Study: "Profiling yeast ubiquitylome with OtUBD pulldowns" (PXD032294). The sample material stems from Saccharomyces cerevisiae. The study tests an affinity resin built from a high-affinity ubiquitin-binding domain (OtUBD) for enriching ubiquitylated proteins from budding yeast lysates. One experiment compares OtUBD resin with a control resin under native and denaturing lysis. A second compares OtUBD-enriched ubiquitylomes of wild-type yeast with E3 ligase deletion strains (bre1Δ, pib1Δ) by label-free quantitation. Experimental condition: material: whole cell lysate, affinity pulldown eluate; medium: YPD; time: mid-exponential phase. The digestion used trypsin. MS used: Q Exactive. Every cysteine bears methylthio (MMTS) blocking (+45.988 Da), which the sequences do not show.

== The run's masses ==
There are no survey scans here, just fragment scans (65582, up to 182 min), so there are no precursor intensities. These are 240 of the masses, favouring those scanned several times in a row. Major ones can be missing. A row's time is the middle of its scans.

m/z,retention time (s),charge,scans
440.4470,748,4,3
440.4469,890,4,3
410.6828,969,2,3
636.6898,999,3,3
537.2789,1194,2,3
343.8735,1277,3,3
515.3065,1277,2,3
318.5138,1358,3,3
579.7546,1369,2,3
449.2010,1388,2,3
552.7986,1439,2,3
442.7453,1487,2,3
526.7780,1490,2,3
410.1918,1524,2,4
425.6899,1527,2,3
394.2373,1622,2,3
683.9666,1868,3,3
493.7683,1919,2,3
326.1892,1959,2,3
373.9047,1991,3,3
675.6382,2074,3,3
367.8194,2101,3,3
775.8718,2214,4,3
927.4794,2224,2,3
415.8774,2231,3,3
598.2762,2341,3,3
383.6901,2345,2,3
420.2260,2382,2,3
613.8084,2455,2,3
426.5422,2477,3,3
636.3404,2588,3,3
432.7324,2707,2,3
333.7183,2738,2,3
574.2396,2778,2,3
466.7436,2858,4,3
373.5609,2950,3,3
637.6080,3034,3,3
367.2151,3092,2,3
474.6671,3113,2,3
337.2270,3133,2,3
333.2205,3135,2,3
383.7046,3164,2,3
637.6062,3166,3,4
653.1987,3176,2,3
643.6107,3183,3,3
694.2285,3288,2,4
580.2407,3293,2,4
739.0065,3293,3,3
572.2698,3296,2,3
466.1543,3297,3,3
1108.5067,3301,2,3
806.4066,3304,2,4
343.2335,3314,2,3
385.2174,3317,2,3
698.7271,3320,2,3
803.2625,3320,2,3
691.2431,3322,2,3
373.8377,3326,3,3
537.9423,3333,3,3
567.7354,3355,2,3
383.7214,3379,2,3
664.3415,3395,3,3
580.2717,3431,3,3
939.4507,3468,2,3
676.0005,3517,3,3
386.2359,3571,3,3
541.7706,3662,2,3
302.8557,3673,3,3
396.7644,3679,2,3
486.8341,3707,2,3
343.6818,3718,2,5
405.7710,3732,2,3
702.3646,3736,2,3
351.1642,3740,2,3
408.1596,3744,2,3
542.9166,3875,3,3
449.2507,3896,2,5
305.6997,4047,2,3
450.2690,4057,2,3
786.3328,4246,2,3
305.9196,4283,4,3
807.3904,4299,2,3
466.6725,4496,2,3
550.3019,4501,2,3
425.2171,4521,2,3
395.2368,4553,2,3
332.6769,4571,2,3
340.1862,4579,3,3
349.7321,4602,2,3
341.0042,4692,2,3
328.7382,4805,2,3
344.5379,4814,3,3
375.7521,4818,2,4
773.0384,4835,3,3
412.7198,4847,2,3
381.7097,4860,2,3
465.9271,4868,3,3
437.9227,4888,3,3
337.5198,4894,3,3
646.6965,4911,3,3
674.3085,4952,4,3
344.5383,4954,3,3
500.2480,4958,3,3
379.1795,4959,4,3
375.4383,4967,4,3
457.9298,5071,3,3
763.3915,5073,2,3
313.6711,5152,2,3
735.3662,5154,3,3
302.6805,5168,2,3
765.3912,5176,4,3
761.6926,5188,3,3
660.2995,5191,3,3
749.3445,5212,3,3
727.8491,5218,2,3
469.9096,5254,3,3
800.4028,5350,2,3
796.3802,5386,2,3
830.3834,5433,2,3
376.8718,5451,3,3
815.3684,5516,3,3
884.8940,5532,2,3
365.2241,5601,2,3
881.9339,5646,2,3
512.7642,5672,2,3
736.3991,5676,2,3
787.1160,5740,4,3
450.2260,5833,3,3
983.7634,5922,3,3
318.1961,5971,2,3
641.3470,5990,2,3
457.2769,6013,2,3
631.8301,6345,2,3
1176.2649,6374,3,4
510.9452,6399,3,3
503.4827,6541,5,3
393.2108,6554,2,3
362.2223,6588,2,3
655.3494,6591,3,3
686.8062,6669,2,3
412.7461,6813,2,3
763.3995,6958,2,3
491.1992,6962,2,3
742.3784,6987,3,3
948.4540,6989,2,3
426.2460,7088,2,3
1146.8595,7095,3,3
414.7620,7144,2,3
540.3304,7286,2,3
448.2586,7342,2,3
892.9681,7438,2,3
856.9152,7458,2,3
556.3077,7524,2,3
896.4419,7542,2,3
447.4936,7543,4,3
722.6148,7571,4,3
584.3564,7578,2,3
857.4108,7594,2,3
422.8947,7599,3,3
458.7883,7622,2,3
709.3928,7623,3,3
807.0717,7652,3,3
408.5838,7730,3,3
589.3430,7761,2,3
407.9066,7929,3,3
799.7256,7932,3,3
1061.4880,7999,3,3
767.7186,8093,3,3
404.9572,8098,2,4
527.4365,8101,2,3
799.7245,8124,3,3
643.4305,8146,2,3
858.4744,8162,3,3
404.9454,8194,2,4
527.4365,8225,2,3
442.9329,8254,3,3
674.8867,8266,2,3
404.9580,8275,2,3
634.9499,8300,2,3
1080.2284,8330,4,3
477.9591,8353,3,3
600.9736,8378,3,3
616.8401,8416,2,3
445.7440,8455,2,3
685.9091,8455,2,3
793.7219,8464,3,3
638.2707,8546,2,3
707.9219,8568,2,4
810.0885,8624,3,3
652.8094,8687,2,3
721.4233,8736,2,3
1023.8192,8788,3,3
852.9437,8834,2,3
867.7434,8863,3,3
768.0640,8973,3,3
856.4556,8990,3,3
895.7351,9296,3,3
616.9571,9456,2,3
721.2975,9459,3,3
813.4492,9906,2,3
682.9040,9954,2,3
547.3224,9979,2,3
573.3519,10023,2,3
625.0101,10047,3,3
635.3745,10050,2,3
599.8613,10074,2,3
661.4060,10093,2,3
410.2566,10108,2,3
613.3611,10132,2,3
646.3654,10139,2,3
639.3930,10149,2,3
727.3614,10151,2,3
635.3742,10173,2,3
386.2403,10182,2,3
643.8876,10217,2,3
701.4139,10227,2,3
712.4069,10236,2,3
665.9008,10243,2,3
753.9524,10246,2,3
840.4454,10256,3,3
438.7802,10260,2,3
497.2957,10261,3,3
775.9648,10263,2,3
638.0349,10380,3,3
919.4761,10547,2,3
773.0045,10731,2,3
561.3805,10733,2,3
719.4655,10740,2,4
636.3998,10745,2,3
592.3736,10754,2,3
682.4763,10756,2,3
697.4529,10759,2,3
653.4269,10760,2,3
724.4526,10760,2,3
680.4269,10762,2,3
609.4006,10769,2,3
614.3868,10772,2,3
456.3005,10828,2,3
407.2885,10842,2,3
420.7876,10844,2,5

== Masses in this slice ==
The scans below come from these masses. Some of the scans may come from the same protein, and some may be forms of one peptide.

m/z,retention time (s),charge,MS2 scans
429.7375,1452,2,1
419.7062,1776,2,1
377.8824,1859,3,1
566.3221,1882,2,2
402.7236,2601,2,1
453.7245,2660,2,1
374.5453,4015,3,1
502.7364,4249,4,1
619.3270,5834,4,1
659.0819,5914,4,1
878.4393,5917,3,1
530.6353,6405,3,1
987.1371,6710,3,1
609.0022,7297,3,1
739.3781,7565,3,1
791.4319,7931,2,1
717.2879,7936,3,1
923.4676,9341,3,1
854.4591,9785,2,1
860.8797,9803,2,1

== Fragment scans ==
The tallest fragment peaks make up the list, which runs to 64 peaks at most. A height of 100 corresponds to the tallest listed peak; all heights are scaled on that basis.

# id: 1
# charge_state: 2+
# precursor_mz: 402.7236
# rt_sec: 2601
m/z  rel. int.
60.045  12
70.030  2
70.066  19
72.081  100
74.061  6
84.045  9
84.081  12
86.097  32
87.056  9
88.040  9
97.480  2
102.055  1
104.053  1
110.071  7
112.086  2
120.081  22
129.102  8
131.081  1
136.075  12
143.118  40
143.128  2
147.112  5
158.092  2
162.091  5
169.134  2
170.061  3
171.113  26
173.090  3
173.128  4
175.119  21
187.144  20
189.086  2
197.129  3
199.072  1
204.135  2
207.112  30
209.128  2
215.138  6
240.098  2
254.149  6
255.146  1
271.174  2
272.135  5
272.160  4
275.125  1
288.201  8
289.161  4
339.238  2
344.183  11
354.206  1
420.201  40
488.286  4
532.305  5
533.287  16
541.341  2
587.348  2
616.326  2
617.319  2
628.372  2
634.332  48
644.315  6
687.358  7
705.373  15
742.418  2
Proposed peptide: VATIMNR [99%]
From: Cell division control protein 1 (CDC1, P40986)
Annotated peaks:
175.119	y1
289.161	y2
420.201	y3
533.287	y4
634.332	y5
705.373	y6
171.113	b2
272.160	b3
158.092	y1-NH3
272.135	y2-NH3
616.326	y5-H2O
687.358	y6-H2O
344.183	y6-H2O^2
254.149	b3-H2O
143.118	a2
173.090	int AT
187.144	int TI-CO
197.129	int TI-H2O
215.138	int TI
72.081	Imm-V
74.061	Imm-T
86.097	Imm-L/I
87.056	Imm-N
104.053	Imm-M
112.086	Imm-R-NH3

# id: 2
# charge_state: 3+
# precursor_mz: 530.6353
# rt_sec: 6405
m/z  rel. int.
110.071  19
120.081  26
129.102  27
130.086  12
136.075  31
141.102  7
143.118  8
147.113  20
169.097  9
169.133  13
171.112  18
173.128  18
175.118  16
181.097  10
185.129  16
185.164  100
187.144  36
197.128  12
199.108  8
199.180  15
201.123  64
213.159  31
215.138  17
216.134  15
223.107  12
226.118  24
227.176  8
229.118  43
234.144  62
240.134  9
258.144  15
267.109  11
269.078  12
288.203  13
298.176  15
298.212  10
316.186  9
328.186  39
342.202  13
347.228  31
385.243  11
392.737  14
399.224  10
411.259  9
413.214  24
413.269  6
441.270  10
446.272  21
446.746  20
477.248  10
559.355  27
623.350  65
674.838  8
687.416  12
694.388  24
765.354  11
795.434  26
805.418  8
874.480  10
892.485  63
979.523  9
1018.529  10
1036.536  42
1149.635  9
Proposed peptide: IVDLLGSPTAPLHEK [99%]
From: Nucleolar pre-ribosomal-associated protein 1 (URB1, P34241)
Annotated peaks:
147.113	y1
413.214	y3
623.350	y5
694.388	y6
795.434	y7
892.485	y8
446.746	y8^2
979.523	y9
1036.536	y10
1149.635	y11
213.159	b2
328.186	b3
441.270	b4
129.102	y1-H2O
130.086	y1-NH3
258.144	y2-H2O
874.480	y8-H2O
1018.529	y10-H2O
185.164	a2
141.102	int AP-CO
143.118	int LG-CO
169.097	int AP
171.112	int LG
181.097	int PT-H2O
199.108	int PT
199.180	int LL-CO
201.123	int DL-CO
227.176	int LL
229.118	int DL
267.109	int HE
342.202	int DLL
399.224	int DLLG
477.248	int PLHE
110.071	Imm-H

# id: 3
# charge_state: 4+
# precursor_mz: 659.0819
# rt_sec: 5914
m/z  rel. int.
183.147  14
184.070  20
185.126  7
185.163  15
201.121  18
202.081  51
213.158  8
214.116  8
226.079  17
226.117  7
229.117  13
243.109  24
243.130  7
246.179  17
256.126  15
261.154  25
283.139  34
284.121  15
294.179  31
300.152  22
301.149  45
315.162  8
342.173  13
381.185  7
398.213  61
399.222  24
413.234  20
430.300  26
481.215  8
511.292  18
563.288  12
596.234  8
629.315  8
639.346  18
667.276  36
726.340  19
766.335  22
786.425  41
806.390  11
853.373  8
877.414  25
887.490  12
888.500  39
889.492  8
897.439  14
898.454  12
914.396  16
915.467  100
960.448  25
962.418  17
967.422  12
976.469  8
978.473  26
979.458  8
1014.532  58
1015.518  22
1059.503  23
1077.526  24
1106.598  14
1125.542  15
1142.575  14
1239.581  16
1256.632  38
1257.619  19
Proposed peptide: NSVADGASHGAPITVNQVEFQIHNK [99%]
From: Nucleolar pre-ribosomal-associated protein 1 (URB1, P34241)
Annotated peaks:
261.154	y2
398.213	y3
511.292	y4
639.346	y5
786.425	y6
915.467	y7
1014.532	y8
1142.575	y9
1256.632	y10
202.081	b2
301.149	b3
967.422	b11
381.185	y3-NH3
563.288	y9-NH3^2
184.070	b2-H2O
283.139	b3-H2O
284.121	b3-NH3
201.121	int TV
214.116	int VN
226.117	int GAP
229.117	int VE
243.109	int NQ
315.162	int TVN
342.173	int VNQ

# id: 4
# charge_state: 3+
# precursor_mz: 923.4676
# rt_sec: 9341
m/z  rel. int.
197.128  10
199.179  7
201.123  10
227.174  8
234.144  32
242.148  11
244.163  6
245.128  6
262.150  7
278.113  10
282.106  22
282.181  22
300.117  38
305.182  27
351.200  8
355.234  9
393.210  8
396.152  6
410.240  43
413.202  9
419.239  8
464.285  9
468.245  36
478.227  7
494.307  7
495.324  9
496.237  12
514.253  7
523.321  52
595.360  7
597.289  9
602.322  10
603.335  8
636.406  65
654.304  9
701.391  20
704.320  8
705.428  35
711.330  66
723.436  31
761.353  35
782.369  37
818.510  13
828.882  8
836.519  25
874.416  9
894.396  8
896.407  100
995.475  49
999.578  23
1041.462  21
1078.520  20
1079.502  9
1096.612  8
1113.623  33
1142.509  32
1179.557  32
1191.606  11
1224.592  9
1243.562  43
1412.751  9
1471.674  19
Proposed peptide: PAIQLLSLYNPSDLTM[+15.9949]VNAGGEYASK [99%]
From: Cell division control protein 1 (CDC1, P40986)
Annotated peaks:
234.144	y2
305.182	y3
468.245	y4
597.289	y5
654.304	y6
711.330	y7
782.369	y8
896.407	y9
995.475	y10
1142.509	y11
1243.562	y12
1471.674	y14
282.181	b3
410.240	b4
523.321	b5
636.406	b6
723.436	b7
836.519	b8
999.578	b9
1113.623	b10
1412.751	b13
1078.520	y11-CH4SO
1179.557	y12-CH4SO
393.210	b4-NH3
705.428	b7-H2O
818.510	b8-H2O
1096.612	b10-NH3
495.324	a5
199.179	int LL-CO
201.123	int LS
227.174	int LL
242.148	int IQ
278.113	int YN
282.106	int PSD-H2O
300.117	int PSD
355.234	int IQL
413.202	int PSDL
478.227	int SLYN
514.253	int PSDLT

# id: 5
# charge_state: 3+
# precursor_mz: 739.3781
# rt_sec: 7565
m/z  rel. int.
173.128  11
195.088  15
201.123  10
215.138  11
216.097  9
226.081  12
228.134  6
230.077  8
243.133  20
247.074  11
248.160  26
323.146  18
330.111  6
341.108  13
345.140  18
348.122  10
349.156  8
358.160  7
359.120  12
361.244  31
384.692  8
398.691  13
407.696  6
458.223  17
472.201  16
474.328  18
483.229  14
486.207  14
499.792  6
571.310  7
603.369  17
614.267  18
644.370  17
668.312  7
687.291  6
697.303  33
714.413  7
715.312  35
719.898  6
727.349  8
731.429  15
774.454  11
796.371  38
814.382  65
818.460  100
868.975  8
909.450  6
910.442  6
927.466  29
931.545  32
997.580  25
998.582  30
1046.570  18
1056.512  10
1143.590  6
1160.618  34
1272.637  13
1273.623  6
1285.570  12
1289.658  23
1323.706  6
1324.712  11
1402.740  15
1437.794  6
Proposed peptide: GHQYQTVIENDISQEILTK [99%]
From: Cell division control protein 1 (CDC1, P40986)
Annotated peaks:
248.160	y2
361.244	y3
474.328	y4
603.369	y5
731.429	y6
818.460	y7
931.545	y8
1046.570	y9
1160.618	y10
1289.658	y11
1402.740	y12
195.088	b2
323.146	b3
486.207	b4
614.267	b5
715.312	b6
358.160	b6^2
814.382	b7
407.696	b7^2
927.466	b8
1056.512	b9
1285.570	b11
1143.590	y10-NH3
1272.637	y11-NH3
697.303	b6-H2O
349.156	b6-H2O^2
796.371	b7-H2O
398.691	b7-H2O^2
909.450	b8-H2O
910.442	b8-NH3
173.128	int TV-CO
201.123	int TV
215.138	int LT
216.097	int SQ
230.077	int ND
243.133	int IE
341.108	int END-H2O
345.140	int SQE
359.120	int END
458.223	int ISQE
472.201	int IEND

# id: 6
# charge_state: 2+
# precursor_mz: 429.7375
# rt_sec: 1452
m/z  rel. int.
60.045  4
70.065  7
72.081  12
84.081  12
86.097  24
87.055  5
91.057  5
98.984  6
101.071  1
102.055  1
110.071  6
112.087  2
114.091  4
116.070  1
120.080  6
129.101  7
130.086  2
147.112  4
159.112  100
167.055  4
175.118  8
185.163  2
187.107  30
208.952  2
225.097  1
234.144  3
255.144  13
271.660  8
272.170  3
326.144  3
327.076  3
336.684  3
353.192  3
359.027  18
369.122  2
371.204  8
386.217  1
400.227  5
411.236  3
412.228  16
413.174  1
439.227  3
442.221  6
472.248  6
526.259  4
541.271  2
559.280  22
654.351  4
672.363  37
Proposed peptide: SVLSTHSK [99%]
From: Cell division control protein 1 (CDC1, P40986)
Annotated peaks:
147.112	y1
234.144	y2
371.204	y3
472.248	y4
559.280	y5
672.363	y6
336.684	y6^2
386.217	y7^2
187.107	b2
129.101	y1-H2O
130.086	y1-NH3
353.192	y3-H2O
541.271	y5-H2O
654.351	y6-H2O
60.045	a1
159.112	a2
225.097	int HS
326.144	int STH
413.174	int STHS
439.227	int LSTH
72.081	Imm-V
84.081	Imm-K-NH3
86.097	Imm-L/I
110.071	Imm-H

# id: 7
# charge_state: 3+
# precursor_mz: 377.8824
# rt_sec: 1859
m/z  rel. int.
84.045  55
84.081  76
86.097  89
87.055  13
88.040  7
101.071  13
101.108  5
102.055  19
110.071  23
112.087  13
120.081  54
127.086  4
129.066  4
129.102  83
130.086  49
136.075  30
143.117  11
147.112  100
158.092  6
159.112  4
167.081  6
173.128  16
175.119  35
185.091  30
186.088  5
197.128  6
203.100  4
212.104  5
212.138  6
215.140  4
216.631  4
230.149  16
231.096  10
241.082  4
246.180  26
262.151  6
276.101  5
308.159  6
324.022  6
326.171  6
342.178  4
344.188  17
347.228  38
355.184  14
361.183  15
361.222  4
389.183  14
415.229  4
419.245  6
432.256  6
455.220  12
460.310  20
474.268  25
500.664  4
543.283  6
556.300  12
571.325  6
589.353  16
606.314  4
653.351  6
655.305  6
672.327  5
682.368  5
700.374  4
Proposed peptide: TKNAQEITVK [99%]
From: Cell division control protein 1 (CDC1, P40986)
Annotated peaks:
147.112	y1
246.180	y2
347.228	y3
460.310	y4
589.353	y5
230.149	b2
344.188	b3
415.229	b4
543.283	b5
672.327	b6
129.102	y1-H2O
130.086	y1-NH3
212.138	b2-H2O
655.305	b6-NH3
84.045	Imm-E-H2O
84.081	Imm-K-NH3
86.097	Imm-L/I
87.055	Imm-N
101.071	Imm-Q
101.108	Imm-K
102.055	Imm-E

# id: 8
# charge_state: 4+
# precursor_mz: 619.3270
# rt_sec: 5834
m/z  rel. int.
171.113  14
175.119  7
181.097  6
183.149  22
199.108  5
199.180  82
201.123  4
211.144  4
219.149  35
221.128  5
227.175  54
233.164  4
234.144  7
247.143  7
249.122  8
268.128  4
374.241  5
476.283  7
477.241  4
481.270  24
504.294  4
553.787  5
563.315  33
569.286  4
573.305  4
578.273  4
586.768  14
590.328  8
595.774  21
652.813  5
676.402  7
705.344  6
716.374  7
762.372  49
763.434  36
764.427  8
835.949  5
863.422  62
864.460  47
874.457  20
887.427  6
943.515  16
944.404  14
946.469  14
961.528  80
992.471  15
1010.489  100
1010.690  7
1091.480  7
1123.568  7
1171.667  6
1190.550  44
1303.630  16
Proposed peptide: VFTRPDGNTSDLPLPTSISK[+114.0429]SK [90%]
From: Cell division control protein 1 (CDC1, P40986)
Annotated peaks:
234.144	y2
476.283	y3
563.315	y4
676.402	y5
763.434	y6
961.528	y8
481.270	y8^2
1171.667	y10
247.143	b2
504.294	b4
716.374	b6
887.427	b8
1190.550	b11
595.774	b11^2
1303.630	b12
943.515	y8-H2O
586.768	b11-H2O^2
219.149	a2

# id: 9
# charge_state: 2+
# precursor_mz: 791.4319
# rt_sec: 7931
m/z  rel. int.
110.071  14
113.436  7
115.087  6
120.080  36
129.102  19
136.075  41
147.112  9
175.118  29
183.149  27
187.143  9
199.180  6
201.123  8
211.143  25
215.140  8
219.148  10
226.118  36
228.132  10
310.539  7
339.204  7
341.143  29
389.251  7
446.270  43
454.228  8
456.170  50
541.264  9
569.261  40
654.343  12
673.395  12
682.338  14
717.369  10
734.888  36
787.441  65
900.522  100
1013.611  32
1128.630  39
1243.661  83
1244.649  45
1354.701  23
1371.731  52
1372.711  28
Proposed peptide: LPQDDILNNIGTLR [99%]
From: Nucleolar pre-ribosomal-associated protein 1 (URB1, P34241)
Annotated peaks:
175.118	y1
389.251	y3
446.270	y4
673.395	y6
787.441	y7
900.522	y8
1013.611	y9
1128.630	y10
1243.661	y11
1371.731	y12
734.888	y13^2
211.143	b2
339.204	b3
454.228	b4
569.261	b5
682.338	b6
1354.701	y12-NH3
183.149	a2
541.264	a5
654.343	a6
187.143	int TL-CO
215.140	int TL
226.118	int PQ
228.132	int LN
341.143	int PQD
456.170	int PQDD

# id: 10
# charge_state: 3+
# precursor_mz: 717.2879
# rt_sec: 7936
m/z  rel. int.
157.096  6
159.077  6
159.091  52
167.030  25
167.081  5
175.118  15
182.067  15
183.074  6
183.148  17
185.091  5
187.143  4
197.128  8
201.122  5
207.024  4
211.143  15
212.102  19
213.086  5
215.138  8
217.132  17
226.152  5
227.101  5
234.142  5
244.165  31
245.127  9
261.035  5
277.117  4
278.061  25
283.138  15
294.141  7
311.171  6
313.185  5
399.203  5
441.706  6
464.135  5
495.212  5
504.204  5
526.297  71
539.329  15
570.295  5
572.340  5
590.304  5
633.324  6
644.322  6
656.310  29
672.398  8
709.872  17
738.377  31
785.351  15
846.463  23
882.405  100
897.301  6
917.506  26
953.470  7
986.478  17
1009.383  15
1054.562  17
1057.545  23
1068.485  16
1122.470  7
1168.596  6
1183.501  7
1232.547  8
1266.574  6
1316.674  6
Proposed peptide: CQWSTWEDWPEGAESHR [99%]
From: Cell division control protein 1 (CDC1, P40986)
Annotated peaks:
175.118	y1
399.203	y3
656.310	y6
785.351	y7
882.405	y8
441.706	y8^2
1068.485	y9
1183.501	y10
278.061	b2
464.135	b3
261.035	b2-NH3
504.204	int STWE
159.091	Imm-W

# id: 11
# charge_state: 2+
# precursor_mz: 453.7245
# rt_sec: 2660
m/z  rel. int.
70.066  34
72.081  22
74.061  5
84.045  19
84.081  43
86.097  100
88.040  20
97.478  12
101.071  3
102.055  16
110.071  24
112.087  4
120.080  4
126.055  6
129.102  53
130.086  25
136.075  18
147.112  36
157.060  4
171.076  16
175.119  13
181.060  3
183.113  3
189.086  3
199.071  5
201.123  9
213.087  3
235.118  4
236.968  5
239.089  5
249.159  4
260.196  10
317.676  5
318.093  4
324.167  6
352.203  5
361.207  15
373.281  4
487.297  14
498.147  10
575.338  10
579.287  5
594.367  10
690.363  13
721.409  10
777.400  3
Proposed peptide: ESDSDLIK [99%]
From: Nucleolar pre-ribosomal-associated protein 1 (URB1, P34241)
Annotated peaks:
147.112	y1
260.196	y2
373.281	y3
575.338	y5
690.363	y6
777.400	y7
129.102	y1-H2O
130.086	y1-NH3
199.071	b2-H2O
102.055	a1
189.086	a2
318.093	int DSD
84.045	Imm-E-H2O
84.081	Imm-K-NH3
86.097	Imm-L/I
88.040	Imm-D

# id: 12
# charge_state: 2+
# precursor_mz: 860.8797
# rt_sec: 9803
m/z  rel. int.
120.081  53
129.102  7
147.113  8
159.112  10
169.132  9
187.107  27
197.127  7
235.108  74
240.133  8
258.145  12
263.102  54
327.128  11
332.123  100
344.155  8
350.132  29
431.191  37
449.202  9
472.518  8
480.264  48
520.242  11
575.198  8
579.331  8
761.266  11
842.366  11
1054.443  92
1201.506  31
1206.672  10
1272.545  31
Proposed peptide: DFSVAFPDNCVWFK [99%]
From: Nucleolar pre-ribosomal-associated protein 1 (URB1, P34241)
Annotated peaks:
147.113	y1
480.264	y3
579.331	y4
842.366	y6
1054.443	y8
1201.506	y9
1272.545	y10
263.102	b2
350.132	b3
449.202	b4
520.242	b5
129.102	y1-H2O
332.123	b3-H2O
431.191	b4-H2O
235.108	a2
159.112	int SV-CO
187.107	int SV
240.133	int SVA-H2O
258.145	int SVA
327.128	int PDN
575.198	int PDNCV
120.081	Imm-F

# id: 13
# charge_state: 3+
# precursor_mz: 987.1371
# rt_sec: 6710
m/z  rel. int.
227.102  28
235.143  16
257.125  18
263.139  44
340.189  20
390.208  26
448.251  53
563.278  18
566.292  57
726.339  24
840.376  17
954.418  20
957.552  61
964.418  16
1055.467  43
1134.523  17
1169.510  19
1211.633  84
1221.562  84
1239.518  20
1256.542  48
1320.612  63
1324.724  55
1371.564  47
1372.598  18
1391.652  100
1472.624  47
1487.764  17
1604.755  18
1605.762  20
Proposed peptide: YVLERPQVPELYTDSNTNNYDATTR [99%]
From: Nucleolar pre-ribosomal-associated protein 1 (URB1, P34241)
Annotated peaks:
448.251	y4
563.278	y5
726.339	y6
840.376	y7
954.418	y8
1055.467	y9
1169.510	y10
1256.542	y11
1371.564	y12
1472.624	y13
263.139	b2
1211.633	b10
1324.724	b11
1487.764	b12
1239.518	y11-NH3
235.143	a2
227.102	int PE

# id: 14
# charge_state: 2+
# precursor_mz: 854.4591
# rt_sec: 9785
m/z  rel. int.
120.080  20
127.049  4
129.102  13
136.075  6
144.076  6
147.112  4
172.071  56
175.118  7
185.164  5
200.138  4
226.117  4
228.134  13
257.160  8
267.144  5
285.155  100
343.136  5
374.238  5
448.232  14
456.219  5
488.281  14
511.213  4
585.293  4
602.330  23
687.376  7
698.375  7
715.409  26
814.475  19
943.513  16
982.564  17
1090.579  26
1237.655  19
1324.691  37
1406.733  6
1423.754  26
Proposed peptide: NGIVSFFEVLNNNIK [99%]
From: Nucleolar pre-ribosomal-associated protein 1 (URB1, P34241)
Annotated peaks:
147.112	y1
374.238	y3
488.281	y4
602.330	y5
715.409	y6
814.475	y7
943.513	y8
1090.579	y9
1237.655	y10
1324.691	y11
1423.754	y12
172.071	b2
285.155	b3
129.102	y1-H2O
585.293	y5-NH3
698.375	y6-NH3
1406.733	y12-NH3
267.144	b3-H2O
144.076	a2
257.160	a3
200.138	int LN-CO
228.134	int LN
343.136	int NNN
456.219	int LNNN
120.080	Imm-F

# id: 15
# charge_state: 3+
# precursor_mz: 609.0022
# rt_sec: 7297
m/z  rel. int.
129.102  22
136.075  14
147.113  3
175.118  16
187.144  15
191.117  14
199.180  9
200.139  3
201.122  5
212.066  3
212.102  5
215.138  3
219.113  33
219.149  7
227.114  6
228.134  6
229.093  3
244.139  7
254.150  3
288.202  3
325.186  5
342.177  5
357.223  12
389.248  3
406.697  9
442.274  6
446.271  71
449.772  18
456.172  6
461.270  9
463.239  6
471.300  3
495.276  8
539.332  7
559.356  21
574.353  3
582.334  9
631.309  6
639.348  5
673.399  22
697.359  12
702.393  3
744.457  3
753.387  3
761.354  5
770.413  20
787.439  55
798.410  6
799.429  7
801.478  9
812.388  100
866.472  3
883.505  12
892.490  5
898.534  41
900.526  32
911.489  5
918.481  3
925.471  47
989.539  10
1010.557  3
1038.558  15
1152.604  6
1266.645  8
Compared with scan 9, the neutral mass is about 243.14 Da heavier. The peaks in common include scan 9's y1, y3, y4, y6, y7 and y8. Shifted by that mass: that scan's b3 to 582.334 (b5 here), b4 to 697.359 (b6 here), b5 to 812.388 (b7 here), b6 to 925.471 (b8 here).
Proposed peptide: SRLPQDDILNNIGTLR [99%]
From: Nucleolar pre-ribosomal-associated protein 1 (URB1, P34241)
Annotated peaks:
175.118	y1
288.202	y2
389.248	y3
446.271	y4
559.356	y5
673.399	y6
787.439	y7
900.526	y8
244.139	b2
357.223	b3
582.334	b5
697.359	b6
812.388	b7
406.697	b7^2
925.471	b8
463.239	b8^2
1038.558	b9
1152.604	b10
1266.645	b11
770.413	y7-NH3
883.505	y8-NH3
227.114	b2-NH3
1010.557	a9
187.144	int TL-CO
200.139	int LN-CO
215.138	int TL
228.134	int LN
229.093	int NN
342.177	int LNN
456.172	int PQDD

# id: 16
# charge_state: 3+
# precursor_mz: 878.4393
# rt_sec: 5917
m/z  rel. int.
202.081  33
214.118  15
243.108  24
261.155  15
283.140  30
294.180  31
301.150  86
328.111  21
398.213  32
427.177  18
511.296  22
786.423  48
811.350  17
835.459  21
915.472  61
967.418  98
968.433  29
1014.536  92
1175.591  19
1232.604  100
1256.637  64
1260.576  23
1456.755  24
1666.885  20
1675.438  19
The same neutral mass as scan 3, in a different charge state and at about the same time. Recurring here: scan 3's b11, y2, y3, y4, y6, y7, y8 and y10.
Proposed peptide: NSVADGASHGAPITVNQVEFQIHNK [90%]
From: Nucleolar pre-ribosomal-associated protein 1 (URB1, P34241)
Annotated peaks:
261.155	y2
398.213	y3
511.296	y4
786.423	y6
915.472	y7
1014.536	y8
1256.637	y10
1456.755	y12
1666.885	y14
202.081	b2
301.150	b3
967.418	b11
283.140	b3-H2O
214.118	int VN
243.108	int NQ

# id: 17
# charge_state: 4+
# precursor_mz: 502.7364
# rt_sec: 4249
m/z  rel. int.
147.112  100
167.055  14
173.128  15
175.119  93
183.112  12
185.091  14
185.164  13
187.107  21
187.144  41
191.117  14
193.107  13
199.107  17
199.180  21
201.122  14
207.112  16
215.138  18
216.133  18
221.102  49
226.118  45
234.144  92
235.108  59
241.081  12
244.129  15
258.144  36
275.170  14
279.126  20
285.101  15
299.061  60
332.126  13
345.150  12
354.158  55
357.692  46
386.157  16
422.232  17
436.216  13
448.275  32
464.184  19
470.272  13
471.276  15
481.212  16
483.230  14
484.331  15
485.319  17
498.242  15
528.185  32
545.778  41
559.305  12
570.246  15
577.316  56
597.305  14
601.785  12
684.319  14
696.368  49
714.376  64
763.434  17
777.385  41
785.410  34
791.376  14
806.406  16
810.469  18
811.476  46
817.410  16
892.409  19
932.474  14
Proposed peptide: HM[+15.9949]QDKDFSAFAHETISK [99%]
From: Nucleolar pre-ribosomal-associated protein 1 (URB1, P34241)
Annotated peaks:
147.112	y1
234.144	y2
448.275	y4
577.316	y5
714.376	y6
357.692	y6^2
785.410	y7
932.474	y8
545.778	y10^2
285.101	b2
528.185	b4
386.157	b6^2
216.133	y2-H2O
559.305	y5-H2O
696.368	y6-H2O
221.102	b2-CH4SO
464.184	b4-CH4SO

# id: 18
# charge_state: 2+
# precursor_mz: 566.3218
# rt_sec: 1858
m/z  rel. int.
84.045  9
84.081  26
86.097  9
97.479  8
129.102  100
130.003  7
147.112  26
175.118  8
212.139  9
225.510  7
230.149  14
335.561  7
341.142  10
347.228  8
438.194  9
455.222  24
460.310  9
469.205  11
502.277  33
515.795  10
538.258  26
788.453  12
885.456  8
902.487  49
Same neutral mass as scan 7, at another charge and at about the same time. The peaks in common include that scan's b2, y1, y3 and y4.
Proposed peptide: TKNAQEITVK [99%]
From: Cell division control protein 1 (CDC1, P40986)
Annotated peaks:
147.112	y1
347.228	y3
460.310	y4
788.453	y7
902.487	y8
515.795	y9^2
230.149	b2
129.102	y1-H2O
885.456	y8-NH3
212.139	b2-H2O
84.045	Imm-E-H2O
84.081	Imm-K-NH3
86.097	Imm-L/I

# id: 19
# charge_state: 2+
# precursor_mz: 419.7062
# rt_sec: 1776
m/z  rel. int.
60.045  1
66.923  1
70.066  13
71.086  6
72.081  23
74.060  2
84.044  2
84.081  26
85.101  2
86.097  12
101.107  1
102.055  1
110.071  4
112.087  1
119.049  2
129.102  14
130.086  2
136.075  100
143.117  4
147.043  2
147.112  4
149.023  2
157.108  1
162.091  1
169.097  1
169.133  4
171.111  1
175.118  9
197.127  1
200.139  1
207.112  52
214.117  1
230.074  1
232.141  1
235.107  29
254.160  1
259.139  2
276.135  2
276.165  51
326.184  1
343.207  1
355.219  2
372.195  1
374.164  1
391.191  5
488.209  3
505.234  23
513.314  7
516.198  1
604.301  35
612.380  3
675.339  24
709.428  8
Proposed peptide: YAVNDTR [99%]
From: Cell division control protein 1 (CDC1, P40986)
Annotated peaks:
175.118	y1
276.165	y2
391.191	y3
505.234	y4
604.301	y5
675.339	y6
235.107	b2
157.108	y1-H2O
259.139	y2-NH3
374.164	y3-NH3
488.209	y4-NH3
207.112	a2
143.117	int AV-CO
171.111	int AV
214.117	int VN
230.074	int ND
72.081	Imm-V
74.060	Imm-T
112.087	Imm-R-NH3
136.075	Imm-Y

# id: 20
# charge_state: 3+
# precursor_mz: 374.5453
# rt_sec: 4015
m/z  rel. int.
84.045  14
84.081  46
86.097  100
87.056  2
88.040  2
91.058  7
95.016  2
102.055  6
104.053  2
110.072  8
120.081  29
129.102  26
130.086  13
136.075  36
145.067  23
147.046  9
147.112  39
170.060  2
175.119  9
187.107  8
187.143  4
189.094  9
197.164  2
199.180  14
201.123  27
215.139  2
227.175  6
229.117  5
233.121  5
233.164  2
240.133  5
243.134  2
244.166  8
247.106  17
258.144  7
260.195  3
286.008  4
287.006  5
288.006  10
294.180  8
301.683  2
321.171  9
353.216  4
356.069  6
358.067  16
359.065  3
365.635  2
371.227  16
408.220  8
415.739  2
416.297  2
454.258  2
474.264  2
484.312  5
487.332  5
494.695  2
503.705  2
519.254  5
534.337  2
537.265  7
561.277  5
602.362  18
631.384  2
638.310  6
Proposed peptide: KELLTENFK [99%]
From: Nucleolar pre-ribosomal-associated protein 1 (URB1, P34241)
Annotated peaks:
147.112	y1
294.180	y2
408.220	y3
537.265	y4
638.310	y5
258.144	b2
371.227	b3
484.312	b4
129.102	y1-H2O
130.086	y1-NH3
519.254	y4-H2O
240.133	b2-H2O
353.216	b3-H2O
84.045	Imm-E-H2O
84.081	Imm-K-NH3
86.097	Imm-L/I
87.056	Imm-N
102.055	Imm-E
120.081	Imm-F

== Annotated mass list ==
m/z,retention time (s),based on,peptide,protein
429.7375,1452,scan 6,SVLSTHSK,CDC1
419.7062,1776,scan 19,YAVNDTR,CDC1
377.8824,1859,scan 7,TKNAQEITVK,CDC1
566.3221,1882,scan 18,TKNAQEITVK,CDC1
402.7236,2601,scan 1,VATIMNR,CDC1
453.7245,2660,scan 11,ESDSDLIK,URB1
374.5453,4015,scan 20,KELLTENFK,URB1
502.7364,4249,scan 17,HM[+15.9949]QDKDFSAFAHETISK,URB1
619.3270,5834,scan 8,VFTRPDGNTSDLPLPTSISK[+114.0429]SK,CDC1
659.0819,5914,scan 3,NSVADGASHGAPITVNQVEFQIHNK,URB1
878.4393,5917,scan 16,NSVADGASHGAPITVNQVEFQIHNK,URB1
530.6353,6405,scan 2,IVDLLGSPTAPLHEK,URB1
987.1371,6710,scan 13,YVLERPQVPELYTDSNTNNYDATTR,URB1
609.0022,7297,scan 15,SRLPQDDILNNIGTLR,URB1
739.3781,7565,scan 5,GHQYQTVIENDISQEILTK,CDC1
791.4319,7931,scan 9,LPQDDILNNIGTLR,URB1
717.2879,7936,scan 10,CQWSTWEDWPEGAESHR,CDC1
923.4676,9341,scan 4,PAIQLLSLYNPSDLTM[+15.9949]VNAGGEYASK,CDC1
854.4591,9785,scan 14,NGIVSFFEVLNNNIK,URB1
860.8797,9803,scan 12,DFSVAFPDNCVWFK,URB1

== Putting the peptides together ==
- Scans 1, 4, 5, 6, 7, 8, 10, 18 and 19: 8 peptides of Cell division control protein 1 (CDC1, P40986). These scans cover residues 9-16, 73-89, 286-304, 331-340, 351-376, 420-448 and 458-464 of its 491 residues.
- Scans 2, 3, 9, 11, 12, 13, 14, 15, 16, 17 and 20: 10 peptides of Nucleolar pre-ribosomal-associated protein 1 (URB1, P34241). These scans cover residues 210-218, 297-335, 1067-1083, 1376-1400, 1510-1517, 1551-1565 and 1680-1710 of its 1764 residues.